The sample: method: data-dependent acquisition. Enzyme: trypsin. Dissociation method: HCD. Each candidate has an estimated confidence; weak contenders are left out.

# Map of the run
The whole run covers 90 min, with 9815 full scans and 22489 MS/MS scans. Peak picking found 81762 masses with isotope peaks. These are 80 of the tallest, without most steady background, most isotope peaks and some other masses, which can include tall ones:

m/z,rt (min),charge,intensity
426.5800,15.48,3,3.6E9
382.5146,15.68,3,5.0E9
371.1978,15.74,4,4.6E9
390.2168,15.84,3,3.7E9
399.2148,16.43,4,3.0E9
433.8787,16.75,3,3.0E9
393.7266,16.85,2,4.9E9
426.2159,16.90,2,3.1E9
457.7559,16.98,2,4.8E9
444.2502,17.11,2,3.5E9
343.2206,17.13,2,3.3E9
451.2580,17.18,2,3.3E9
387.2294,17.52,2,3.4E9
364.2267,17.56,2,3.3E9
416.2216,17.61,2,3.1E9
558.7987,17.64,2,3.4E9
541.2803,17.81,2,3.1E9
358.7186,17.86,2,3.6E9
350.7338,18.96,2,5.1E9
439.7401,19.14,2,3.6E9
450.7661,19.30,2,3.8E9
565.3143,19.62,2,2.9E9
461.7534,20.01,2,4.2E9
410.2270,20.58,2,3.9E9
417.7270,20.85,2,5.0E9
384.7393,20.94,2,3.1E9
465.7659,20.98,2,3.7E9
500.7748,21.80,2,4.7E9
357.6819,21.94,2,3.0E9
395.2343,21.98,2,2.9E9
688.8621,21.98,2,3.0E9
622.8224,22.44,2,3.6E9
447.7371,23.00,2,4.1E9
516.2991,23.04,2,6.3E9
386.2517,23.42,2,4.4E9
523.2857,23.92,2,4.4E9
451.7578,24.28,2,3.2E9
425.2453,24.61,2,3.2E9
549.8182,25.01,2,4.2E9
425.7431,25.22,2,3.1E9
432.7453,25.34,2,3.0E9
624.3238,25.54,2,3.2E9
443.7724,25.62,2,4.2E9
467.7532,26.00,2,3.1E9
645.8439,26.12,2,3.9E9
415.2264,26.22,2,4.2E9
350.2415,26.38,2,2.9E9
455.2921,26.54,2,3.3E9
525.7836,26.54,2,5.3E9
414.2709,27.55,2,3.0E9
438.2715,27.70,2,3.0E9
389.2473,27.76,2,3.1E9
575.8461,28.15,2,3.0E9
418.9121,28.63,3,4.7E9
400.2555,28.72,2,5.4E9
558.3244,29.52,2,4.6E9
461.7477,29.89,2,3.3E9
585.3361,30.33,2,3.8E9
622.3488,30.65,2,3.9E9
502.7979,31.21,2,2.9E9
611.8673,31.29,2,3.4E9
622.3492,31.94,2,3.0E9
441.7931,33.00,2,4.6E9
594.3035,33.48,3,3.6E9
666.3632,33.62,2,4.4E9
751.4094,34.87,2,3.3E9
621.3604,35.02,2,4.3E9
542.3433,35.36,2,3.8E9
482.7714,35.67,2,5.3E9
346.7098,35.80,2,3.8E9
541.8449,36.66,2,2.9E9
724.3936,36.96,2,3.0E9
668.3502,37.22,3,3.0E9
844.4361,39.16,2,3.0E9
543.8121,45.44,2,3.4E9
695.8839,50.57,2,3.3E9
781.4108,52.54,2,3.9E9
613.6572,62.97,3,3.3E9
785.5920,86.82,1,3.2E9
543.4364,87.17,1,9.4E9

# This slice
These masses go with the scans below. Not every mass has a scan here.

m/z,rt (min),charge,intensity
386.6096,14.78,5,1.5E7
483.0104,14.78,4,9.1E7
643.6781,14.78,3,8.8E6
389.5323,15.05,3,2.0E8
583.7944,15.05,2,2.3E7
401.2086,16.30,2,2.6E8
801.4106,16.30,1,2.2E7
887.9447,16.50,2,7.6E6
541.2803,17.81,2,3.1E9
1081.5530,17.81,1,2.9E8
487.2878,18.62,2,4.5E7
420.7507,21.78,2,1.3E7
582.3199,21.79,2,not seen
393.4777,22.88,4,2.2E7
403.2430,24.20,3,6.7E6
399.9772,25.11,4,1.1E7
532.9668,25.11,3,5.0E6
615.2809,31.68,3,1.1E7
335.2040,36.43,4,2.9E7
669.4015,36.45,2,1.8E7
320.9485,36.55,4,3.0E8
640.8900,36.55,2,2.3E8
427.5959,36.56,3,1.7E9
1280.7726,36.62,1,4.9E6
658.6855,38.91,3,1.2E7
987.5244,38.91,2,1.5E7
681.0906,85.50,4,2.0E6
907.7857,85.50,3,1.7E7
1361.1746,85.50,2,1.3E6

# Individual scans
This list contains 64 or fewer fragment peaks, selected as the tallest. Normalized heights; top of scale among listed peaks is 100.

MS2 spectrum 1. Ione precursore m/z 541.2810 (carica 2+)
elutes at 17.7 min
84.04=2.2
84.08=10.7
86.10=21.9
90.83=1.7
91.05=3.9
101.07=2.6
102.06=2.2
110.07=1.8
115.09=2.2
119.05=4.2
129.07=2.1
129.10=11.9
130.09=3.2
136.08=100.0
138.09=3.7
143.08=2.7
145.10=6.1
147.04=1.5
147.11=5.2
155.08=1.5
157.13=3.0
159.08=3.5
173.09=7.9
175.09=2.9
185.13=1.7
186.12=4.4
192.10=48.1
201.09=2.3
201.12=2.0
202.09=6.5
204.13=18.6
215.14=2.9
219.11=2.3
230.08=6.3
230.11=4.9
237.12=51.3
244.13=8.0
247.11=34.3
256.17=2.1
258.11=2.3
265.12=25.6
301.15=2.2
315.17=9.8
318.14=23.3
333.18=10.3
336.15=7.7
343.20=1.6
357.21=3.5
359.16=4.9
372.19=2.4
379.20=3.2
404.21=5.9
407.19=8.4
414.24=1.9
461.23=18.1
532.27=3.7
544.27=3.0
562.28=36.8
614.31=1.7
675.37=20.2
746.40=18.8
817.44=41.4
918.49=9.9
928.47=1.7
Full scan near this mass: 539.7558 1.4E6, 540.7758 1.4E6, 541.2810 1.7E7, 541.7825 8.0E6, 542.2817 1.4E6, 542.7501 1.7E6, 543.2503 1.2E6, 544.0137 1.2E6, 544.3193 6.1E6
Sequence: YTAAITGAEGK
Assignment confidence: 0.99
What each peak is:
84.04=2.2 = immonium E-H2O
84.08=10.7 = immonium K-NH3
86.10=21.9 = immonium L/I
90.83=1.7 = ?
91.05=3.9 = ?
101.07=2.6 = internal-GA-CO
102.06=2.2 = immonium E
110.07=1.8 = ?
115.09=2.2 = internal-AA-CO
119.05=4.2 = ?
129.07=2.1 = internal-GA
129.10=11.9 = y1-H2O
130.09=3.2 = y1-NH3
136.08=100.0 = immonium Y
138.09=3.7 = ?
143.08=2.7 = internal-AA
145.10=6.1 = internal-TA-CO
147.04=1.5 = ?
147.11=5.2 = y1
155.08=1.5 = internal-TA-H2O
157.13=3.0 = internal-AI-CO
159.08=3.5 = internal-TG
173.09=7.9 = internal-TA
175.09=2.9 = ?
185.13=1.7 = internal-AI
186.12=4.4 = y2-H2O
192.10=48.1 = ?
201.09=2.3 = internal-AE
201.12=2.0 = ?
202.09=6.5 = ?
204.13=18.6 = y2
215.14=2.9 = internal-IT
219.11=2.3 = ?
230.08=6.3 = ?
230.11=4.9 = internal-TGA
237.12=51.3 = a2
244.13=8.0 = internal-TAA
247.11=34.3 = b2-H2O
256.17=2.1 = internal-AAI
258.11=2.3 = internal-GAE
265.12=25.6 = b2
301.15=2.2 = ?
315.17=9.8 = y3-H2O
318.14=23.3 = b3-H2O
333.18=10.3 = y3
336.15=7.7 = b3
343.20=1.6 = internal-AITG
357.21=3.5 = internal-TAAI
359.16=4.9 = internal-TGAE
372.19=2.4 = ?
379.20=3.2 = a4
404.21=5.9 = y4
407.19=8.4 = b4
414.24=1.9 = ?
461.23=18.1 = y5
532.27=3.7 = prec-H2O^2
544.27=3.0 = y6-H2O
562.28=36.8 = y6
614.31=1.7 = ?
675.37=20.2 = y7
746.40=18.8 = y8
817.44=41.4 = y9
918.49=9.9 = y10
928.47=1.7 = ?

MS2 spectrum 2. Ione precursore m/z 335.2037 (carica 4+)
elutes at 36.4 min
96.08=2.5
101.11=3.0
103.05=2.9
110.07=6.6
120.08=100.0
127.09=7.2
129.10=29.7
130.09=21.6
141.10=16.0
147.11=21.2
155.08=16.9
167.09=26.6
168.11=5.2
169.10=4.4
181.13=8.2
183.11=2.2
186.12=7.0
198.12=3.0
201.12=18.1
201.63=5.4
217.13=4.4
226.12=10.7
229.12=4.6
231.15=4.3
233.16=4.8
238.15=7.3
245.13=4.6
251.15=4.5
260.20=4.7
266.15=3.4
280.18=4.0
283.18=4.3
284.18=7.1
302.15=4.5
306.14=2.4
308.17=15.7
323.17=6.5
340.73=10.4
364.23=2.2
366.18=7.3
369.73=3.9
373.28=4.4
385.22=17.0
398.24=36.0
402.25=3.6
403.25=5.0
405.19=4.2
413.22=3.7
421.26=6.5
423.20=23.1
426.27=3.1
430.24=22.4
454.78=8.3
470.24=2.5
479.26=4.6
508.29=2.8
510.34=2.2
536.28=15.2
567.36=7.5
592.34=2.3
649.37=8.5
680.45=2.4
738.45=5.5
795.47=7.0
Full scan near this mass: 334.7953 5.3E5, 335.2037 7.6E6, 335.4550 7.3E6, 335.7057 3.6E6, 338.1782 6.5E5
Sequence: no peptide assigned

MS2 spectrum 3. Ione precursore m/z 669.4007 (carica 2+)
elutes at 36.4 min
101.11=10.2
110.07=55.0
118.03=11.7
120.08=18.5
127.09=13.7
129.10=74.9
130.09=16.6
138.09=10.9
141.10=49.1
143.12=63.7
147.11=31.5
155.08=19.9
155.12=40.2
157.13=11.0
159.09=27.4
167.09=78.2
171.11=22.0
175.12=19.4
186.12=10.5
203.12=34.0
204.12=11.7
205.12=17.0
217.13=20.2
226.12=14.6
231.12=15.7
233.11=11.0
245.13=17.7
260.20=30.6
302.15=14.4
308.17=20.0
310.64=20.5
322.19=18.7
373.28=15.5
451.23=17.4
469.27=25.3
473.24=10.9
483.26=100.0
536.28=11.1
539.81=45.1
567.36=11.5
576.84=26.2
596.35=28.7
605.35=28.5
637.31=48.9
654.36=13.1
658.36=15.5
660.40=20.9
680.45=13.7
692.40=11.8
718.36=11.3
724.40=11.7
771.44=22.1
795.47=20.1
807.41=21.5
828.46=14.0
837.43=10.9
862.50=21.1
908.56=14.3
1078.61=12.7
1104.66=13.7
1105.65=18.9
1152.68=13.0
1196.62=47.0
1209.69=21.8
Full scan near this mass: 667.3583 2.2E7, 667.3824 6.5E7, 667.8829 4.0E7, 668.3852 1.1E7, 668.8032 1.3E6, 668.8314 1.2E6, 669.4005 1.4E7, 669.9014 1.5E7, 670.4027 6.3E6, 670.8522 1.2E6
Sequence: KGPFIDLH[+57.0215]LLK
Assignment confidence: 0.75
What each peak is:
101.11=10.2 = a1
110.07=55.0 = immonium H
118.03=11.7 = ?
120.08=18.5 = immonium F
127.09=13.7 = ?
129.10=74.9 = y1-H2O
130.09=16.6 = y1-NH3
138.09=10.9 = ?
141.10=49.1 = ?
143.12=63.7 = ?
147.11=31.5 = y1
155.08=19.9 = ?
155.12=40.2 = ?
157.13=11.0 = ?
159.09=27.4 = ?
167.09=78.2 = ?
171.11=22.0 = ?
175.12=19.4 = ?
186.12=10.5 = b2
203.12=34.0 = ?
204.12=11.7 = ?
205.12=17.0 = ?
217.13=20.2 = ?
226.12=14.6 = ?
231.12=15.7 = ?
233.11=11.0 = ?
245.13=17.7 = ?
260.20=30.6 = y2
302.15=14.4 = internal-GPF
308.17=20.0 = ?
310.64=20.5 = ?
322.19=18.7 = ?
373.28=15.5 = y3
451.23=17.4 = ?
469.27=25.3 = ?
473.24=10.9 = internal-PFID
483.26=100.0 = b8^2
536.28=11.1 = internal-IDLH[+57.0215]
539.81=45.1 = b9^2
567.36=11.5 = y4
576.84=26.2 = y9^2
596.35=28.7 = b10^2
605.35=28.5 = y10^2
637.31=48.9 = ?
654.36=13.1 = ?
658.36=15.5 = b6
660.40=20.9 = prec-H2O^2
680.45=13.7 = y5
692.40=11.8 = ?
718.36=11.3 = ?
724.40=11.7 = ?
771.44=22.1 = b7
795.47=20.1 = y6
807.41=21.5 = ?
828.46=14.0 = ?
837.43=10.9 = ?
862.50=21.1 = ?
908.56=14.3 = y7
1078.61=12.7 = b9
1104.66=13.7 = ?
1105.65=18.9 = ?
1152.68=13.0 = y9
1196.62=47.0 = ?
1209.69=21.8 = y10

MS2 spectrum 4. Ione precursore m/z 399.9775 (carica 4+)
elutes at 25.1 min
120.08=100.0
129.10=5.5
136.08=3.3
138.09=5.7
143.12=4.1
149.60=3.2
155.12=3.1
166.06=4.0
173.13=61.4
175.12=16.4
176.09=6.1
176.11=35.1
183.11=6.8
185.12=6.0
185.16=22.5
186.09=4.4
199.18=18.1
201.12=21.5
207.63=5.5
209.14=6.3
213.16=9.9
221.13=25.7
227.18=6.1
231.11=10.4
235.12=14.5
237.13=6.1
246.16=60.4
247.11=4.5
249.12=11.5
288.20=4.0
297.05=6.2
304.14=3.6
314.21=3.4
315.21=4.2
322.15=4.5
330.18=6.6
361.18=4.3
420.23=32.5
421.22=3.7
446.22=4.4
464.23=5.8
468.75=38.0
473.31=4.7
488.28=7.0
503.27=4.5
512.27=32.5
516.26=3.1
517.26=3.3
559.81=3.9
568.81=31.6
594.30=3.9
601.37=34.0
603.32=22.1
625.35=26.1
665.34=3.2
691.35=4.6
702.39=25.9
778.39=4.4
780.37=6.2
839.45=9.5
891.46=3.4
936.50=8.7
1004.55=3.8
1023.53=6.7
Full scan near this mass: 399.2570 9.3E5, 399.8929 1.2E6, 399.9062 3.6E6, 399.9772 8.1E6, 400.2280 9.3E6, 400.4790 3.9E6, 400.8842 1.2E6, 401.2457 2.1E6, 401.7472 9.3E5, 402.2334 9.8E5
Sequence: FTVLISPHVNKDAR
Assignment confidence: 0.99
What each peak is:
120.08=100.0 = immonium F
129.10=5.5 = ?
136.08=3.3 = ?
138.09=5.7 = ?
143.12=4.1 = ?
149.60=3.2 = ?
155.12=3.1 = ?
166.06=4.0 = ?
173.13=61.4 = internal-TV-CO
175.12=16.4 = y1
176.09=6.1 = ?
176.11=35.1 = ?
183.11=6.8 = internal-TV-H2O
185.12=6.0 = ?
185.16=22.5 = internal-VL-CO
186.09=4.4 = ?
199.18=18.1 = internal-LI-CO
201.12=21.5 = internal-TV
207.63=5.5 = ?
209.14=6.3 = internal-HV-CO
213.16=9.9 = internal-VL
221.13=25.7 = a2
227.18=6.1 = internal-LI
231.11=10.4 = b2-H2O
235.12=14.5 = internal-PH
237.13=6.1 = internal-HV
246.16=60.4 = y2
247.11=4.5 = ?
249.12=11.5 = b2
288.20=4.0 = ?
297.05=6.2 = ?
304.14=3.6 = internal-SPH-H2O
314.21=3.4 = internal-TVL
315.21=4.2 = ?
322.15=4.5 = internal-SPH
330.18=6.6 = b3-H2O
361.18=4.3 = y3
420.23=32.5 = y7^2
421.22=3.7 = ?
446.22=4.4 = ?
464.23=5.8 = ?
468.75=38.0 = y8^2
473.31=4.7 = ?
488.28=7.0 = ?
503.27=4.5 = y9-H2O^2
512.27=32.5 = y9^2
516.26=3.1 = ?
517.26=3.3 = ?
559.81=3.9 = y10-H2O^2
568.81=31.6 = y10^2
594.30=3.9 = ?
601.37=34.0 = ?
603.32=22.1 = y5
625.35=26.1 = y11^2
665.34=3.2 = ?
691.35=4.6 = internal-PHVNKD
702.39=25.9 = y6
778.39=4.4 = ?
780.37=6.2 = ?
839.45=9.5 = y7
891.46=3.4 = ?
936.50=8.7 = y8
1004.55=3.8 = ?
1023.53=6.7 = y9

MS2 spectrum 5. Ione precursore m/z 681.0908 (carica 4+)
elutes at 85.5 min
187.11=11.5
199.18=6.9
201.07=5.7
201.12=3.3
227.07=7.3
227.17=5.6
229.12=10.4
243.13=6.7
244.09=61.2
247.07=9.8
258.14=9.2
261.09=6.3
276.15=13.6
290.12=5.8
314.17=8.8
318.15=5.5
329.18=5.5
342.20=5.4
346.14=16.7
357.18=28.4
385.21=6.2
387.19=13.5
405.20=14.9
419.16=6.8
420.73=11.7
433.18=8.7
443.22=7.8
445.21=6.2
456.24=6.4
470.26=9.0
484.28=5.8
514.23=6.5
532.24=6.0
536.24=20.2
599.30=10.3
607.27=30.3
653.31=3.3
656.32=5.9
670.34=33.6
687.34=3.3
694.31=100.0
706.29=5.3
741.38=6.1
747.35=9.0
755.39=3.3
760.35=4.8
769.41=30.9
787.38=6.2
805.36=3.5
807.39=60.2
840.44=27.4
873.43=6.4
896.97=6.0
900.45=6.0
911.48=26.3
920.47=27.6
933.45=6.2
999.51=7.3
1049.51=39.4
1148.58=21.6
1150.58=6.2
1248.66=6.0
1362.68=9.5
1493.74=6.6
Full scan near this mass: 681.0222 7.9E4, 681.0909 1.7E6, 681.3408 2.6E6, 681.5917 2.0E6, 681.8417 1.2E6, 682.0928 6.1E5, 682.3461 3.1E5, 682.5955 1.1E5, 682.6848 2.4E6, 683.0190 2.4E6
Sequence: DQIIEAVAAMSVMDVVELISAMEEK
Assignment confidence: 0.99
What each peak is:
187.11=11.5 = internal-SV
199.18=6.9 = internal-II-CO
201.07=5.7 = ?
201.12=3.3 = internal-IS
227.07=7.3 = b2-NH3
227.17=5.6 = internal-II
229.12=10.4 = internal-VE
243.13=6.7 = internal-IE
244.09=61.2 = b2
247.07=9.8 = internal-MD
258.14=9.2 = y2-H2O
261.09=6.3 = internal-ME
276.15=13.6 = y2
290.12=5.8 = internal-AMS
314.17=8.8 = internal-IEA
318.15=5.5 = internal-MSV
329.18=5.5 = a3
342.20=5.4 = internal-VEL
346.14=16.7 = internal-VMD
357.18=28.4 = b3
385.21=6.2 = ?
387.19=13.5 = y3-H2O
405.20=14.9 = y3
419.16=6.8 = internal-SAME
420.73=11.7 = ?
433.18=8.7 = internal-SVMD
443.22=7.8 = internal-DVVE
445.21=6.2 = internal-VMDV
456.24=6.4 = ?
470.26=9.0 = b4
484.28=5.8 = internal-QIIE
514.23=6.5 = ?
532.24=6.0 = ?
536.24=20.2 = y4
599.30=10.3 = b5
607.27=30.3 = y5
653.31=3.3 = b6-NH3
656.32=5.9 = ?
670.34=33.6 = b6
687.34=3.3 = ?
694.31=100.0 = y6
706.29=5.3 = ?
741.38=6.1 = ?
747.35=9.0 = ?
755.39=3.3 = ?
760.35=4.8 = ?
769.41=30.9 = b7
787.38=6.2 = ?
805.36=3.5 = ?
807.39=60.2 = y7
840.44=27.4 = b8
873.43=6.4 = ?
896.97=6.0 = ?
900.45=6.0 = ?
911.48=26.3 = b9
920.47=27.6 = y8
933.45=6.2 = ?
999.51=7.3 = ?
1049.51=39.4 = y9
1148.58=21.6 = y10
1150.58=6.2 = ?
1248.66=6.0 = ?
1362.68=9.5 = y12
1493.74=6.6 = ?

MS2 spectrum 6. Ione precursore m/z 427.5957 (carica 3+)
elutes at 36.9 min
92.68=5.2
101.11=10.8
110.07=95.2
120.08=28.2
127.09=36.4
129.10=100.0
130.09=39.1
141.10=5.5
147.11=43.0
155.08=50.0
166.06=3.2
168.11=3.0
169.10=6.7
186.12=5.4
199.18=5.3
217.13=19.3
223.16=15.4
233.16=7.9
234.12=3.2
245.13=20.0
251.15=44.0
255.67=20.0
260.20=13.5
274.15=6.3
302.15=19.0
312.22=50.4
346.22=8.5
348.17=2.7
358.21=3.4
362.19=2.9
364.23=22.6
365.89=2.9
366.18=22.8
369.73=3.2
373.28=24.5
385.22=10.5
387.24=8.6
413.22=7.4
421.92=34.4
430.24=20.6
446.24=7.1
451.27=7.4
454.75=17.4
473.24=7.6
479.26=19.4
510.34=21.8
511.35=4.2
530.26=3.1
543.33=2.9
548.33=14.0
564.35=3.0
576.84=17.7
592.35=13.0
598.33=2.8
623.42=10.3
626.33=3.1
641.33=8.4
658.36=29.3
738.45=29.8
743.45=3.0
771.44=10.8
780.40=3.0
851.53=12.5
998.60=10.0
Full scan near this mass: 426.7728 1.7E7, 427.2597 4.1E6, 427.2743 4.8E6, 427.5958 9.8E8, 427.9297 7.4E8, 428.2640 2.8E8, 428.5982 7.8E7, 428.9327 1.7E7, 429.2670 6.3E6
Sequence: KGPFIDLHLLK
Assignment confidence: 0.99
What each peak is:
92.68=5.2 = ?
101.11=10.8 = a1
110.07=95.2 = immonium H
120.08=28.2 = immonium F
127.09=36.4 = internal-GP-CO
129.10=100.0 = y1-H2O
130.09=39.1 = y1-NH3
141.10=5.5 = ?
147.11=43.0 = y1
155.08=50.0 = internal-GP
166.06=3.2 = ?
168.11=3.0 = b2-H2O
169.10=6.7 = b2-NH3
186.12=5.4 = b2
199.18=5.3 = ?
217.13=19.3 = internal-PF-CO
223.16=15.4 = internal-LH-CO
233.16=7.9 = ?
234.12=3.2 = ?
245.13=20.0 = internal-PF
251.15=44.0 = internal-LH
255.67=20.0 = y4^2
260.20=13.5 = y2
274.15=6.3 = ?
302.15=19.0 = internal-GPF
312.22=50.4 = y5^2
346.22=8.5 = ?
348.17=2.7 = ?
358.21=3.4 = internal-PFI
362.19=2.9 = ?
364.23=22.6 = internal-LHL
365.89=2.9 = y9^3
366.18=22.8 = internal-DLH
369.73=3.2 = y6^2
373.28=24.5 = y3
385.22=10.5 = ?
387.24=8.6 = ?
413.22=7.4 = b4-NH3
421.92=34.4 = prec-NH3^3
430.24=20.6 = b4
446.24=7.1 = b8-NH3^2
451.27=7.4 = ?
454.75=17.4 = b8^2
473.24=7.6 = internal-PFID
479.26=19.4 = internal-IDLH
510.34=21.8 = y4
511.35=4.2 = ?
530.26=3.1 = ?
543.33=2.9 = b5
548.33=14.0 = y9^2
564.35=3.0 = ?
576.84=17.7 = y10^2
592.35=13.0 = ?
598.33=2.8 = ?
623.42=10.3 = y5
626.33=3.1 = ?
641.33=8.4 = b6-NH3
658.36=29.3 = b6
738.45=29.8 = y6
743.45=3.0 = ?
771.44=10.8 = b7
780.40=3.0 = ?
851.53=12.5 = y7
998.60=10.0 = y8

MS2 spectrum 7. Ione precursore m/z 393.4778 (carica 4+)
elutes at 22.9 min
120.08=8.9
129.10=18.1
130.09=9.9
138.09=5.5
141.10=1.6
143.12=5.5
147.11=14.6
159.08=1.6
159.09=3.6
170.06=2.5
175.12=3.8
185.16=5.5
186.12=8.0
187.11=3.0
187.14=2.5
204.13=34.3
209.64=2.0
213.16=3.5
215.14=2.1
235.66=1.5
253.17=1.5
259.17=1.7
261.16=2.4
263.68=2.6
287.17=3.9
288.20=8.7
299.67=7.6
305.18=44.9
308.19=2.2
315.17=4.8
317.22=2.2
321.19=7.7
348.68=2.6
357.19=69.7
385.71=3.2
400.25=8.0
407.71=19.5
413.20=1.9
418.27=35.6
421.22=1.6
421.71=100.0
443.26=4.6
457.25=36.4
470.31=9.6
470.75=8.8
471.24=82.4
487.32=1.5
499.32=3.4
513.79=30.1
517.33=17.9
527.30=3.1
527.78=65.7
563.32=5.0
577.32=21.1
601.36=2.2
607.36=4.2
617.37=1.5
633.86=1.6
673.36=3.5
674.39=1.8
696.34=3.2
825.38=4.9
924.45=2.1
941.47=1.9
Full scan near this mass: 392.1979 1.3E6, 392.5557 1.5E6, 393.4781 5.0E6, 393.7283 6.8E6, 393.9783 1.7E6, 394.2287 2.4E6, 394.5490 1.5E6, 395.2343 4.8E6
Sequence: IRRD[+57.0215]DEVIVLTGK
Assignment confidence: 0.45
Other contenders: [+57.0215]-IRRDDEVIVLTGK (0.10); IRRDD[+57.0215]EVIVLTGK (0.05)
The doubt is over which residue is modified.
What each peak is, taking the likeliest candidate:
120.08=8.9 = ?
129.10=18.1 = y1-H2O
130.09=9.9 = y1-NH3
138.09=5.5 = ?
141.10=1.6 = ?
143.12=5.5 = ?
147.11=14.6 = y1
159.08=1.6 = internal-TG
159.09=3.6 = ?
170.06=2.5 = ?
175.12=3.8 = ?
185.16=5.5 = internal-VI-CO
186.12=8.0 = y2-H2O
187.11=3.0 = y2-NH3
187.14=2.5 = internal-LT-CO
204.13=34.3 = y2
209.64=2.0 = y4^2
213.16=3.5 = internal-VI
215.14=2.1 = internal-LT
235.66=1.5 = ?
253.17=1.5 = b2-NH3
259.17=1.7 = y5^2
261.16=2.4 = ?
263.68=2.6 = ?
287.17=3.9 = y3-H2O
288.20=8.7 = ?
299.67=7.6 = b4^2
305.18=44.9 = y3
308.19=2.2 = ?
315.17=4.8 = ?
317.22=2.2 = ?
321.19=7.7 = ?
348.68=2.6 = b5-NH3^2
357.19=69.7 = b5^2
385.71=3.2 = ?
400.25=8.0 = y4-H2O
407.71=19.5 = ?
413.20=1.9 = b6-NH3^2
418.27=35.6 = y4
421.22=1.6 = ?
421.71=100.0 = b6^2
443.26=4.6 = ?
457.25=36.4 = ?
470.31=9.6 = ?
470.75=8.8 = ?
471.24=82.4 = b7^2
487.32=1.5 = ?
499.32=3.4 = y5-H2O
513.79=30.1 = ?
517.33=17.9 = y5
527.30=3.1 = ?
527.78=65.7 = b8^2
563.32=5.0 = ?
577.32=21.1 = b9^2
601.36=2.2 = ?
607.36=4.2 = ?
617.37=1.5 = ?
633.86=1.6 = b10^2
673.36=3.5 = ?
674.39=1.8 = ?
696.34=3.2 = b5-NH3
825.38=4.9 = b6-NH3
924.45=2.1 = b7-NH3
941.47=1.9 = b7

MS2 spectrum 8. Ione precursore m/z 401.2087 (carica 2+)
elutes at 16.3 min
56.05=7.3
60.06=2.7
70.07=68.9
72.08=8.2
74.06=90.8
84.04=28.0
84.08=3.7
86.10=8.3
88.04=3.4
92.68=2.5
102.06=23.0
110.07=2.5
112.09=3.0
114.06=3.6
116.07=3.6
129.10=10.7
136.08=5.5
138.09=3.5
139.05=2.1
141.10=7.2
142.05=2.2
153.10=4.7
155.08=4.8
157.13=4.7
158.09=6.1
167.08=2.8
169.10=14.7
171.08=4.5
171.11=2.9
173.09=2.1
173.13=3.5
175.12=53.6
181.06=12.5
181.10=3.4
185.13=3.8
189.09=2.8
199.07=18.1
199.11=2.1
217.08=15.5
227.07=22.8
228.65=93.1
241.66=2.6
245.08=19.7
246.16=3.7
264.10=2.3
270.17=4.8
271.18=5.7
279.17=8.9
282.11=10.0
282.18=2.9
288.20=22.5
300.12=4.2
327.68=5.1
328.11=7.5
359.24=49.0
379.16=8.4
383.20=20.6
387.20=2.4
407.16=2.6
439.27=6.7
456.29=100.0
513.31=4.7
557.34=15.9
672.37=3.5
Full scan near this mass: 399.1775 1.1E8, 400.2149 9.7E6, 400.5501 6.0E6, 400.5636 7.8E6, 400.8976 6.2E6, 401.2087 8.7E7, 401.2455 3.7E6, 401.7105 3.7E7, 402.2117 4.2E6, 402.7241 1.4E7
Sequence: EDTPAIR
Assignment confidence: 0.99
What each peak is:
56.05=7.3 = ?
60.06=2.7 = ?
70.07=68.9 = immonium P
72.08=8.2 = ?
74.06=90.8 = immonium T
84.04=28.0 = immonium E-H2O
84.08=3.7 = ?
86.10=8.3 = immonium L/I
88.04=3.4 = immonium D
92.68=2.5 = ?
102.06=23.0 = a1
110.07=2.5 = ?
112.09=3.0 = immonium R-NH3
114.06=3.6 = ?
116.07=3.6 = ?
129.10=10.7 = ?
136.08=5.5 = ?
138.09=3.5 = ?
139.05=2.1 = ?
141.10=7.2 = internal-PA-CO
142.05=2.2 = ?
153.10=4.7 = ?
155.08=4.8 = ?
157.13=4.7 = internal-AI-CO
158.09=6.1 = y1-NH3
167.08=2.8 = ?
169.10=14.7 = internal-PA
171.08=4.5 = ?
171.11=2.9 = internal-TP-CO
173.09=2.1 = ?
173.13=3.5 = ?
175.12=53.6 = y1
181.06=12.5 = ?
181.10=3.4 = internal-TP-H2O
185.13=3.8 = internal-AI
189.09=2.8 = ?
199.07=18.1 = ?
199.11=2.1 = internal-TP
217.08=15.5 = a2
227.07=22.8 = b2-H2O
228.65=93.1 = y4^2
241.66=2.6 = ?
245.08=19.7 = b2
246.16=3.7 = ?
264.10=2.3 = ?
270.17=4.8 = y5-H2O^2
271.18=5.7 = y2-NH3
279.17=8.9 = y5^2
282.11=10.0 = ?
282.18=2.9 = internal-PAI
288.20=22.5 = y2
300.12=4.2 = ?
327.68=5.1 = y6-H2O^2
328.11=7.5 = b3-H2O
359.24=49.0 = y3
379.16=8.4 = ?
383.20=20.6 = ?
387.20=2.4 = ?
407.16=2.6 = ?
439.27=6.7 = y4-NH3
456.29=100.0 = y4
513.31=4.7 = ?
557.34=15.9 = y5
672.37=3.5 = y6

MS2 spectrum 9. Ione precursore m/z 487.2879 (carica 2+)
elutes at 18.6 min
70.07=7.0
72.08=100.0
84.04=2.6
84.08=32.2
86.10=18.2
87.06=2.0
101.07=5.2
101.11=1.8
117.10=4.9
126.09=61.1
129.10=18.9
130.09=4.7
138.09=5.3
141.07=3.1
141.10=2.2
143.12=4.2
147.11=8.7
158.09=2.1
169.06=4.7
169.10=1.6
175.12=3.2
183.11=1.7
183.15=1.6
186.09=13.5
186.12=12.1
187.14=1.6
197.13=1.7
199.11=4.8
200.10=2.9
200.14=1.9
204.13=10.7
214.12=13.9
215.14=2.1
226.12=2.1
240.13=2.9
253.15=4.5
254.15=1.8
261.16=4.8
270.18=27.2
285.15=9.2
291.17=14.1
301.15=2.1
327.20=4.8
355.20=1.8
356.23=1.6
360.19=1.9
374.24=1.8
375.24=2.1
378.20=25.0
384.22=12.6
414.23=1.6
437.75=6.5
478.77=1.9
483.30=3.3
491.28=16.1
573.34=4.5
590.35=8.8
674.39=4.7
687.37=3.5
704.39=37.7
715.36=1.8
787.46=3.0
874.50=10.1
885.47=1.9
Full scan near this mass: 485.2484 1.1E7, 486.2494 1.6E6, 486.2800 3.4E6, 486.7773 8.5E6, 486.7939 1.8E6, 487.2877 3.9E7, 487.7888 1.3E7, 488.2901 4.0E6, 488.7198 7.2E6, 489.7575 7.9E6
Sequence: VK[+42.0106]NVLSSGK
Assignment confidence: 0.90
What each peak is:
70.07=7.0 = ?
72.08=100.0 = immonium V
84.04=2.6 = ?
84.08=32.2 = immonium K-NH3
86.10=18.2 = immonium L/I
87.06=2.0 = immonium N
101.07=5.2 = ?
101.11=1.8 = immonium K
117.10=4.9 = ?
126.09=61.1 = immonium K(ac)-NH3
129.10=18.9 = y1-H2O
130.09=4.7 = y1-NH3
138.09=5.3 = ?
141.07=3.1 = ?
141.10=2.2 = ?
143.12=4.2 = immonium K(ac)
147.11=8.7 = y1
158.09=2.1 = ?
169.06=4.7 = ?
169.10=1.6 = ?
175.12=3.2 = ?
183.11=1.7 = ?
183.15=1.6 = ?
186.09=13.5 = ?
186.12=12.1 = y2-H2O
187.14=1.6 = ?
197.13=1.7 = ?
199.11=4.8 = ?
200.10=2.9 = ?
200.14=1.9 = ?
204.13=10.7 = y2
214.12=13.9 = internal-NV
215.14=2.1 = ?
226.12=2.1 = ?
240.13=2.9 = ?
253.15=4.5 = b2-NH3
254.15=1.8 = ?
261.16=4.8 = ?
270.18=27.2 = b2
285.15=9.2 = internal-K[+42.0106]N
291.17=14.1 = y3
301.15=2.1 = ?
327.20=4.8 = internal-NVL
355.20=1.8 = ?
356.23=1.6 = a3
360.19=1.9 = y4-H2O
374.24=1.8 = ?
375.24=2.1 = ?
378.20=25.0 = y4
384.22=12.6 = b3
414.23=1.6 = b8^2
437.75=6.5 = y8^2
478.77=1.9 = prec-NH3^2
483.30=3.3 = b4
491.28=16.1 = y5
573.34=4.5 = ?
590.35=8.8 = y6
674.39=4.7 = ?
687.37=3.5 = y7-NH3
704.39=37.7 = y7
715.36=1.8 = ?
787.46=3.0 = ?
874.50=10.1 = y8
885.47=1.9 = ?

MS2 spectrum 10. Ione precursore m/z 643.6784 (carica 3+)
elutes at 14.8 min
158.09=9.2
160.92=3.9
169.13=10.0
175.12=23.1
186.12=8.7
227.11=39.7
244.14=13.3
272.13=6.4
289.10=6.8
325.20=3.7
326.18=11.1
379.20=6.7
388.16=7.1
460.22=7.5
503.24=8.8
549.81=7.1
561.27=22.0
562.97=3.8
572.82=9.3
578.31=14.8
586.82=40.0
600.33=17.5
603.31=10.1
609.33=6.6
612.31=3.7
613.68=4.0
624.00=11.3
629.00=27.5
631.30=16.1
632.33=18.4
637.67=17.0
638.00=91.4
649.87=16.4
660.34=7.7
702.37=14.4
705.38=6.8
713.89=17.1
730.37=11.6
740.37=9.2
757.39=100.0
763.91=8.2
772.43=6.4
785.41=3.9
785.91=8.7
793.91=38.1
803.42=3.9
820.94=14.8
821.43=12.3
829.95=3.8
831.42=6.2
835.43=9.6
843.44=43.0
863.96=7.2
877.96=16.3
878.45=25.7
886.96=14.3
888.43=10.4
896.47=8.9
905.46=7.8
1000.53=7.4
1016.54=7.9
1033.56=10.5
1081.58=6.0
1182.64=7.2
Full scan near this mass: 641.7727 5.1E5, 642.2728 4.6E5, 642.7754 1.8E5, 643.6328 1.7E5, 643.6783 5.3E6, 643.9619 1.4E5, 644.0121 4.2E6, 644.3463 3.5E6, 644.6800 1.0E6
Sequence: SRVC[+57.0215]QVTGKRPVTGNNR
Assignment confidence: 0.99
What each peak is:
158.09=9.2 = y1-NH3
160.92=3.9 = ?
169.13=10.0 = ?
175.12=23.1 = y1
186.12=8.7 = internal-GK
227.11=39.7 = b2-NH3
244.14=13.3 = b2
272.13=6.4 = y2-NH3
289.10=6.8 = internal-C[+57.0215]Q
325.20=3.7 = b3-H2O
326.18=11.1 = b3-NH3
379.20=6.7 = y7^2
388.16=7.1 = internal-VC[+57.0215]Q
460.22=7.5 = y4
503.24=8.8 = b4
549.81=7.1 = y10^2
561.27=22.0 = y5
562.97=3.8 = ?
572.82=9.3 = ?
578.31=14.8 = b10-NH3^2
586.82=40.0 = b10^2
600.33=17.5 = y11^2
603.31=10.1 = ?
609.33=6.6 = ?
612.31=3.7 = ?
613.68=4.0 = ?
624.00=11.3 = ?
629.00=27.5 = ?
631.30=16.1 = b5
632.33=18.4 = ?
637.67=17.0 = prec-H2O^3
638.00=91.4 = prec-NH3^3
649.87=16.4 = y12^2
660.34=7.7 = y6
702.37=14.4 = a6
705.38=6.8 = y13-NH3^2
713.89=17.1 = y13^2
730.37=11.6 = b6
740.37=9.2 = y7-NH3
757.39=100.0 = y7
763.91=8.2 = b14^2
772.43=6.4 = ?
785.41=3.9 = ?
785.91=8.7 = ?
793.91=38.1 = y14^2
803.42=3.9 = a7
820.94=14.8 = b15^2
821.43=12.3 = ?
829.95=3.8 = ?
831.42=6.2 = b7
835.43=9.6 = ?
843.44=43.0 = y15^2
863.96=7.2 = ?
877.96=16.3 = b16^2
878.45=25.7 = b16^2 iso1
886.96=14.3 = ?
888.43=10.4 = b8
896.47=8.9 = y8-NH3
905.46=7.8 = ?
1000.53=7.4 = ?
1016.54=7.9 = b9
1033.56=10.5 = ?
1081.58=6.0 = y10-NH3
1182.64=7.2 = y11-NH3

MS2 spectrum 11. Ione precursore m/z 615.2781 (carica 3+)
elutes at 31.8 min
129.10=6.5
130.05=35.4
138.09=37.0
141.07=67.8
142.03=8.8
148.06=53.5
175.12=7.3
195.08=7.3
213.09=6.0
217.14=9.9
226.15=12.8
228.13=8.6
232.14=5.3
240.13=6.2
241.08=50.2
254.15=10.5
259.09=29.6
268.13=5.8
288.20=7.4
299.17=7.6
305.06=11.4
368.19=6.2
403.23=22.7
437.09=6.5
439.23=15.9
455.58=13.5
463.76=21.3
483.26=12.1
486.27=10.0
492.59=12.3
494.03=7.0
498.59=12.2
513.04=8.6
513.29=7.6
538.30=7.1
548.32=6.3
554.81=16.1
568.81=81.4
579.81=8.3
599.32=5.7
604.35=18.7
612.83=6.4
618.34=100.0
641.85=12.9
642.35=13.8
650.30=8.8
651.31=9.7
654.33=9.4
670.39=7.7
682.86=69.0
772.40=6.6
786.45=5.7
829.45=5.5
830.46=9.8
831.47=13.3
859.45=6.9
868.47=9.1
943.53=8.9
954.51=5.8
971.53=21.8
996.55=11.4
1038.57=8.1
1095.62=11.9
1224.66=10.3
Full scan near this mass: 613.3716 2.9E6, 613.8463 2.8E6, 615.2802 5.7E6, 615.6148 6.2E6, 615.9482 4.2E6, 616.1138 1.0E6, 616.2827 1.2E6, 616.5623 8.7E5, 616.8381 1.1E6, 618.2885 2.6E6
Sequence: none found

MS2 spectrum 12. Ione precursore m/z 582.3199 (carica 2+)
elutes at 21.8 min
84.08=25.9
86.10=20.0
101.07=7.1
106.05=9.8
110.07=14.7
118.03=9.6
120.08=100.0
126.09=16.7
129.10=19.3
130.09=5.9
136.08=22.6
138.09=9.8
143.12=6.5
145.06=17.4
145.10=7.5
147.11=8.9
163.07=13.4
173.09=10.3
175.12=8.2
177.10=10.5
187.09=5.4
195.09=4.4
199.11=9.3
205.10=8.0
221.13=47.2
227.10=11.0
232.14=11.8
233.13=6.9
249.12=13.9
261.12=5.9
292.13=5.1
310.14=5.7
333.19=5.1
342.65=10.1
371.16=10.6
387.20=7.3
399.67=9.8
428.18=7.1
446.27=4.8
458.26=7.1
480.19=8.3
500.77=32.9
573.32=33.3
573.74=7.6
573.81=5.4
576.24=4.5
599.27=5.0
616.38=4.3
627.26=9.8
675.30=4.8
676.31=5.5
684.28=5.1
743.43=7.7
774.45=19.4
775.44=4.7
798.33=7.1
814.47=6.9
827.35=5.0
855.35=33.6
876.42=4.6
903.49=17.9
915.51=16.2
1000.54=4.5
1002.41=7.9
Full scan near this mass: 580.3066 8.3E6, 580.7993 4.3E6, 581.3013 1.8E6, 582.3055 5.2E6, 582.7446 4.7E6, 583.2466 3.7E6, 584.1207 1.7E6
Sequence: TFTAK[+42.0106]PETVK
Assignment confidence: 0.90
What each peak is:
84.08=25.9 = immonium K-NH3
86.10=20.0 = ?
101.07=7.1 = ?
106.05=9.8 = ?
110.07=14.7 = ?
118.03=9.6 = ?
120.08=100.0 = immonium F
126.09=16.7 = immonium K(ac)-NH3
129.10=19.3 = y1-H2O
130.09=5.9 = y1-NH3
136.08=22.6 = ?
138.09=9.8 = ?
143.12=6.5 = immonium K(ac)
145.06=17.4 = ?
145.10=7.5 = ?
147.11=8.9 = y1
163.07=13.4 = ?
173.09=10.3 = ?
175.12=8.2 = ?
177.10=10.5 = ?
187.09=5.4 = ?
195.09=4.4 = ?
199.11=9.3 = ?
205.10=8.0 = ?
221.13=47.2 = a2
227.10=11.0 = ?
232.14=11.8 = ?
233.13=6.9 = ?
249.12=13.9 = b2
261.12=5.9 = ?
292.13=5.1 = ?
310.14=5.7 = ?
333.19=5.1 = ?
342.65=10.1 = ?
371.16=10.6 = ?
387.20=7.3 = ?
399.67=9.8 = ?
428.18=7.1 = ?
446.27=4.8 = ?
458.26=7.1 = y8^2
480.19=8.3 = ?
500.77=32.9 = ?
573.32=33.3 = y5
573.74=7.6 = ?
573.81=5.4 = ?
576.24=4.5 = ?
599.27=5.0 = ?
616.38=4.3 = ?
627.26=9.8 = ?
675.30=4.8 = ?
676.31=5.5 = ?
684.28=5.1 = ?
743.43=7.7 = y6
774.45=19.4 = ?
775.44=4.7 = ?
798.33=7.1 = ?
814.47=6.9 = y7
827.35=5.0 = ?
855.35=33.6 = ?
876.42=4.6 = ?
903.49=17.9 = ?
915.51=16.2 = y8
1000.54=4.5 = ?
1002.41=7.9 = ?

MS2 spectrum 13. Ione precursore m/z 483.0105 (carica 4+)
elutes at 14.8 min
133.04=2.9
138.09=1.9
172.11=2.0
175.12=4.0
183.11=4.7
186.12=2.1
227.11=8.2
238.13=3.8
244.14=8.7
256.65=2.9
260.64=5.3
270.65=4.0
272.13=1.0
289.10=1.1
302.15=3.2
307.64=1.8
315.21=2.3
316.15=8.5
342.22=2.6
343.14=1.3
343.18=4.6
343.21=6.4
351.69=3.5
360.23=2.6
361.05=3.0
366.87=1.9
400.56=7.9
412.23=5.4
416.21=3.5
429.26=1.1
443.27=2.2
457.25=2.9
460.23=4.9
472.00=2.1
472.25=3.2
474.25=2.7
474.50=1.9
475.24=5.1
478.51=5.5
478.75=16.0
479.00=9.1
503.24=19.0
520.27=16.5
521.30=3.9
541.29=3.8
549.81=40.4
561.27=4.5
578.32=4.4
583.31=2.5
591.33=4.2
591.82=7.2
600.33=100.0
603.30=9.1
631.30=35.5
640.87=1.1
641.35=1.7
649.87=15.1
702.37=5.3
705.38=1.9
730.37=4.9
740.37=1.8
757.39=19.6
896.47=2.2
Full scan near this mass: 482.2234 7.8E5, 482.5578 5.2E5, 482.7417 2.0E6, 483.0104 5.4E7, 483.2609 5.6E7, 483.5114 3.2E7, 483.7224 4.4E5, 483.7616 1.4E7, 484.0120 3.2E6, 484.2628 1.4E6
Same neutral mass as scan 10, at another charge and at about the same time. Recurring here: scan 10's b6, y1, y4, y5, y7, y10^2, y11^2 and y12^2.
Sequence: SRVC[+57.0215]QVTGKRPVTGNNR
Assignment confidence: 0.99
What each peak is:
133.04=2.9 = immonium C(cam)
138.09=1.9 = ?
172.11=2.0 = b3^2
175.12=4.0 = y1
183.11=4.7 = ?
186.12=2.1 = internal-GK
227.11=8.2 = b2-NH3
238.13=3.8 = ?
244.14=8.7 = b2
256.65=2.9 = ?
260.64=5.3 = ?
270.65=4.0 = ?
272.13=1.0 = y2-NH3
289.10=1.1 = internal-C[+57.0215]Q
302.15=3.2 = ?
307.64=1.8 = b5-NH3^2
315.21=2.3 = a3
316.15=8.5 = b5^2
342.22=2.6 = internal-GKR
343.14=1.3 = ?
343.18=4.6 = ?
343.21=6.4 = b3
351.69=3.5 = ?
360.23=2.6 = ?
361.05=3.0 = ?
366.87=1.9 = y10^3
400.56=7.9 = y11^3
412.23=5.4 = ?
416.21=3.5 = b7^2
429.26=1.1 = ?
443.27=2.2 = internal-TGKR
457.25=2.9 = y8^2
460.23=4.9 = y4
472.00=2.1 = ?
472.25=3.2 = ?
474.25=2.7 = ?
474.50=1.9 = ?
475.24=5.1 = a4
478.51=5.5 = prec-H2O^4
478.75=16.0 = prec-NH3^4
479.00=9.1 = prec-NH3^4 iso1
503.24=19.0 = b4
520.27=16.5 = ?
521.30=3.9 = y9^2
541.29=3.8 = y10-NH3^2
549.81=40.4 = y10^2
561.27=4.5 = y5
578.32=4.4 = ?
583.31=2.5 = ?
591.33=4.2 = y11-H2O^2
591.82=7.2 = y11-NH3^2
600.33=100.0 = y11^2
603.30=9.1 = a5
631.30=35.5 = b5
640.87=1.1 = y12-H2O^2
641.35=1.7 = y12-NH3^2
649.87=15.1 = y12^2
702.37=5.3 = a6
705.38=1.9 = y13-NH3^2
730.37=4.9 = b6
740.37=1.8 = y7-NH3
757.39=19.6 = y7
896.47=2.2 = y8-NH3

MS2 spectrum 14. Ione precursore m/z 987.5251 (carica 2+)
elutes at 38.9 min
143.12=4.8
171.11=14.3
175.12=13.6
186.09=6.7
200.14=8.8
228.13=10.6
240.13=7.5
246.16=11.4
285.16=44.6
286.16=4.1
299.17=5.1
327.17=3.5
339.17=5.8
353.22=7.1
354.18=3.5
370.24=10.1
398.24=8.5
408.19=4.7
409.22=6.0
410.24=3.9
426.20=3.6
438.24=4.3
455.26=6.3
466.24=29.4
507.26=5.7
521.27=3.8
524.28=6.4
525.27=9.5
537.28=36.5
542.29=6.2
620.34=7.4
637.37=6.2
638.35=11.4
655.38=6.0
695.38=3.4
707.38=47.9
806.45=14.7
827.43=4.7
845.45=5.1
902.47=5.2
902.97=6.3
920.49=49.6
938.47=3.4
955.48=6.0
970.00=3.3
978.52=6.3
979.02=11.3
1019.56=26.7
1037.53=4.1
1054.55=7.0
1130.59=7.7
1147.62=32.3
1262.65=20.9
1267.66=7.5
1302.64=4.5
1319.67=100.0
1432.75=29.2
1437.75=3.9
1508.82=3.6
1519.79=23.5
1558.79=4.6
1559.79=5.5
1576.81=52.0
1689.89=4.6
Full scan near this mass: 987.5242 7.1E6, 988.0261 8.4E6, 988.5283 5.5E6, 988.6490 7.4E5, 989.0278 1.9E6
Sequence: VANLGSLGDQVNVK[+42.0106]AGYAR
Assignment confidence: 0.90
What each peak is:
143.12=4.8 = a2
171.11=14.3 = b2
175.12=13.6 = y1
186.09=6.7 = internal-AN
200.14=8.8 = internal-NL-CO
228.13=10.6 = internal-NL
240.13=7.5 = ?
246.16=11.4 = y2
285.16=44.6 = b3
286.16=4.1 = ?
299.17=5.1 = internal-ANL
327.17=3.5 = ?
339.17=5.8 = ?
353.22=7.1 = ?
354.18=3.5 = ?
370.24=10.1 = a4
398.24=8.5 = b4
408.19=4.7 = ?
409.22=6.0 = y3
410.24=3.9 = ?
426.20=3.6 = ?
438.24=4.3 = b5-NH3
455.26=6.3 = b5
466.24=29.4 = y4
507.26=5.7 = ?
521.27=3.8 = ?
524.28=6.4 = b6-H2O
525.27=9.5 = b6-NH3
537.28=36.5 = y5
542.29=6.2 = b6
620.34=7.4 = ?
637.37=6.2 = b7-H2O
638.35=11.4 = b7-NH3
655.38=6.0 = b7
695.38=3.4 = b8-NH3
707.38=47.9 = y6
806.45=14.7 = y7
827.43=4.7 = b9
845.45=5.1 = y16^2
902.47=5.2 = y17^2
902.97=6.3 = y17^2 iso1
920.49=49.6 = y8
938.47=3.4 = b10-NH3
955.48=6.0 = b10
970.00=3.3 = ?
978.52=6.3 = prec-H2O^2
979.02=11.3 = prec-NH3^2
1019.56=26.7 = y9
1037.53=4.1 = b11-NH3
1054.55=7.0 = b11
1130.59=7.7 = y10-NH3
1147.62=32.3 = y10
1262.65=20.9 = y11
1267.66=7.5 = b13
1302.64=4.5 = y12-NH3
1319.67=100.0 = y12
1432.75=29.2 = y13
1437.75=3.9 = ?
1508.82=3.6 = ?
1519.79=23.5 = y14
1558.79=4.6 = y15-H2O
1559.79=5.5 = y15-NH3
1576.81=52.0 = y15
1689.89=4.6 = y16

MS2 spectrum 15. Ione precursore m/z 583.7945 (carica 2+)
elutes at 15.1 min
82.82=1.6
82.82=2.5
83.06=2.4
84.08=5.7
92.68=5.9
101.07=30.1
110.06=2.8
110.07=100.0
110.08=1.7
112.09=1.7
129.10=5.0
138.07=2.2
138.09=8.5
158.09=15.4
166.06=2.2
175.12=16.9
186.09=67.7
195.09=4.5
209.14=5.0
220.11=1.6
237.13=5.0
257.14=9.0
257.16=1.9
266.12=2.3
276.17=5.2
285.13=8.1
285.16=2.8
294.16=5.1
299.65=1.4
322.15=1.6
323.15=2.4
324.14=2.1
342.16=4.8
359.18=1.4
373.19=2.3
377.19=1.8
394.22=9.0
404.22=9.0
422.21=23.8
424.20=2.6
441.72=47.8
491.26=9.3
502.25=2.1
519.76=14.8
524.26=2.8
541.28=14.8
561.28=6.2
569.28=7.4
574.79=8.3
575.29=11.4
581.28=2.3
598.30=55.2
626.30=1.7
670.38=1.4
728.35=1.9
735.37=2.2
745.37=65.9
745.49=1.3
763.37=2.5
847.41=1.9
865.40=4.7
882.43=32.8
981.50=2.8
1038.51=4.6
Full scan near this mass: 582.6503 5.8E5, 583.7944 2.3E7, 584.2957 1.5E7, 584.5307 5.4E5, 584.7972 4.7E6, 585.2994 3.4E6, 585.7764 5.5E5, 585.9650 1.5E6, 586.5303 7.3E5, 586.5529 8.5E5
Sequence: [+57.0215]-AGVHFGHQTR
Assignment confidence: 0.90
What each peak is:
82.82=1.6 = ?
82.82=2.5 = ?
83.06=2.4 = ?
84.08=5.7 = ?
92.68=5.9 = ?
101.07=30.1 = a1
110.06=2.8 = ?
110.07=100.0 = immonium H
110.08=1.7 = ?
112.09=1.7 = immonium R-NH3
129.10=5.0 = ?
138.07=2.2 = ?
138.09=8.5 = ?
158.09=15.4 = a2
166.06=2.2 = ?
175.12=16.9 = y1
186.09=67.7 = b2
195.09=4.5 = internal-GH
209.14=5.0 = internal-VH-CO
220.11=1.6 = ?
237.13=5.0 = internal-VH
257.14=9.0 = ?
257.16=1.9 = a3
266.12=2.3 = internal-HQ
276.17=5.2 = y2
285.13=8.1 = ?
285.16=2.8 = ?
294.16=5.1 = internal-GVH
299.65=1.4 = y5^2
322.15=1.6 = ?
323.15=2.4 = internal-GHQ
324.14=2.1 = ?
342.16=4.8 = internal-HFG
359.18=1.4 = ?
373.19=2.3 = y6^2
377.19=1.8 = ?
394.22=9.0 = a4
404.22=9.0 = y3
422.21=23.8 = b4
424.20=2.6 = ?
441.72=47.8 = y7^2
491.26=9.3 = y8^2
502.25=2.1 = ?
519.76=14.8 = y9^2
524.26=2.8 = y4-NH3
541.28=14.8 = y4
561.28=6.2 = ?
569.28=7.4 = b5
574.79=8.3 = prec-H2O^2
575.29=11.4 = prec-NH3^2
581.28=2.3 = y5-NH3
598.30=55.2 = y5
626.30=1.7 = b6
670.38=1.4 = ?
728.35=1.9 = y6-NH3
735.37=2.2 = a7
745.37=65.9 = y6
745.49=1.3 = ?
763.37=2.5 = b7
847.41=1.9 = ?
865.40=4.7 = y7-NH3
882.43=32.8 = y7
981.50=2.8 = y8
1038.51=4.6 = ?

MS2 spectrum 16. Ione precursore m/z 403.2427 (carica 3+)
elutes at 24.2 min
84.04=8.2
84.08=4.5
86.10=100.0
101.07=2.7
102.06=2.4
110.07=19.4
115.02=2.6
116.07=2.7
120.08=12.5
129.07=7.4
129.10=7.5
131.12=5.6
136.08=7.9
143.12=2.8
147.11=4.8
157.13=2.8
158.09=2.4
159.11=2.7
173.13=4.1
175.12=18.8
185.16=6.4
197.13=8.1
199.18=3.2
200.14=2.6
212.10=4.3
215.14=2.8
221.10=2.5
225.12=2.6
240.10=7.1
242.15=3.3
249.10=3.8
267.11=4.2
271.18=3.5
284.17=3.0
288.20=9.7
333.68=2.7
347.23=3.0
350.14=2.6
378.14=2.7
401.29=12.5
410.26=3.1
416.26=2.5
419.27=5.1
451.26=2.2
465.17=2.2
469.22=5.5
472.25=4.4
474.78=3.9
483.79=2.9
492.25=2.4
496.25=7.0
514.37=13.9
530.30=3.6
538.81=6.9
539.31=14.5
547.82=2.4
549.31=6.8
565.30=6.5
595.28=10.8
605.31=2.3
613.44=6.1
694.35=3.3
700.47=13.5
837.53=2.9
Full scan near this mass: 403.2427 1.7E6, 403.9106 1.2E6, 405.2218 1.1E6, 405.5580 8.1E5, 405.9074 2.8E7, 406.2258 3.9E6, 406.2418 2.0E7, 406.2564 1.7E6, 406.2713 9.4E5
Sequence: LQEHSVILIR
Assignment confidence: 0.99
What each peak is:
84.04=8.2 = immonium E-H2O
84.08=4.5 = ?
86.10=100.0 = immonium L/I
101.07=2.7 = immonium Q
102.06=2.4 = immonium E
110.07=19.4 = immonium H
115.02=2.6 = ?
116.07=2.7 = ?
120.08=12.5 = ?
129.07=7.4 = ?
129.10=7.5 = ?
131.12=5.6 = ?
136.08=7.9 = ?
143.12=2.8 = ?
147.11=4.8 = ?
157.13=2.8 = ?
158.09=2.4 = y1-NH3
159.11=2.7 = ?
173.13=4.1 = ?
175.12=18.8 = y1
185.16=6.4 = ?
197.13=8.1 = ?
199.18=3.2 = ?
200.14=2.6 = ?
212.10=4.3 = ?
215.14=2.8 = ?
221.10=2.5 = ?
225.12=2.6 = b2-NH3
240.10=7.1 = ?
242.15=3.3 = b2
249.10=3.8 = internal-EH-H2O
267.11=4.2 = internal-EH
271.18=3.5 = y2-NH3
284.17=3.0 = ?
288.20=9.7 = y2
333.68=2.7 = ?
347.23=3.0 = ?
350.14=2.6 = ?
378.14=2.7 = ?
401.29=12.5 = y3
410.26=3.1 = y7-H2O^2
416.26=2.5 = ?
419.27=5.1 = y7^2
451.26=2.2 = ?
465.17=2.2 = ?
469.22=5.5 = ?
472.25=4.4 = ?
474.78=3.9 = y8-H2O^2
483.79=2.9 = y8^2
492.25=2.4 = ?
496.25=7.0 = ?
514.37=13.9 = y4
530.30=3.6 = ?
538.81=6.9 = y9-H2O^2
539.31=14.5 = y9-NH3^2
547.82=2.4 = y9^2
549.31=6.8 = ?
565.30=6.5 = ?
595.28=10.8 = b5
605.31=2.3 = ?
613.44=6.1 = y5
694.35=3.3 = b6
700.47=13.5 = y6
837.53=2.9 = y7

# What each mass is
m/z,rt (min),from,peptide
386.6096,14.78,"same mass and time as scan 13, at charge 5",SRVC[+57.0215]QVTGKRPVTGNNR
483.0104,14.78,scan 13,SRVC[+57.0215]QVTGKRPVTGNNR
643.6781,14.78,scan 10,SRVC[+57.0215]QVTGKRPVTGNNR
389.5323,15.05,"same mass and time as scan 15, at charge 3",[+57.0215]-AGVHFGHQTR
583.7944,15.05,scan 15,[+57.0215]-AGVHFGHQTR
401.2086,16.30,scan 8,EDTPAIR
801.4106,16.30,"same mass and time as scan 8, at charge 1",EDTPAIR
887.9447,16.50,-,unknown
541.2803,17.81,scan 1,YTAAITGAEGK
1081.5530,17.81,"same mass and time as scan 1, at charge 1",YTAAITGAEGK
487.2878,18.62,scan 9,VK[+42.0106]NVLSSGK
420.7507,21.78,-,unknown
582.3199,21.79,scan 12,TFTAK[+42.0106]PETVK
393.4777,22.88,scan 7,IRRD[+57.0215]DEVIVLTGK (only a guess)
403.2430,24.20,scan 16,LQEHSVILIR
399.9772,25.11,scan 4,FTVLISPHVNKDAR
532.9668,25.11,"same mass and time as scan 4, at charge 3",FTVLISPHVNKDAR
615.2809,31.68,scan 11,unknown
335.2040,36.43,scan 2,unknown
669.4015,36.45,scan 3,KGPFIDLH[+57.0215]LLK (uncertain)
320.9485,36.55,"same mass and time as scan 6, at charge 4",KGPFIDLHLLK
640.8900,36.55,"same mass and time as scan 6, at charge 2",KGPFIDLHLLK
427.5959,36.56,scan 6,KGPFIDLHLLK
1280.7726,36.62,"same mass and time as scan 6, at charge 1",KGPFIDLHLLK
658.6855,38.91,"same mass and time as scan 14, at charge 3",VANLGSLGDQVNVK[+42.0106]AGYAR
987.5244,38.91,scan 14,VANLGSLGDQVNVK[+42.0106]AGYAR
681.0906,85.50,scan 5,DQIIEAVAAMSVMDVVELISAMEEK
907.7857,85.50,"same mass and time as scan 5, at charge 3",DQIIEAVAAMSVMDVVELISAMEEK
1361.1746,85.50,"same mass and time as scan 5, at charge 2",DQIIEAVAAMSVMDVVELISAMEEK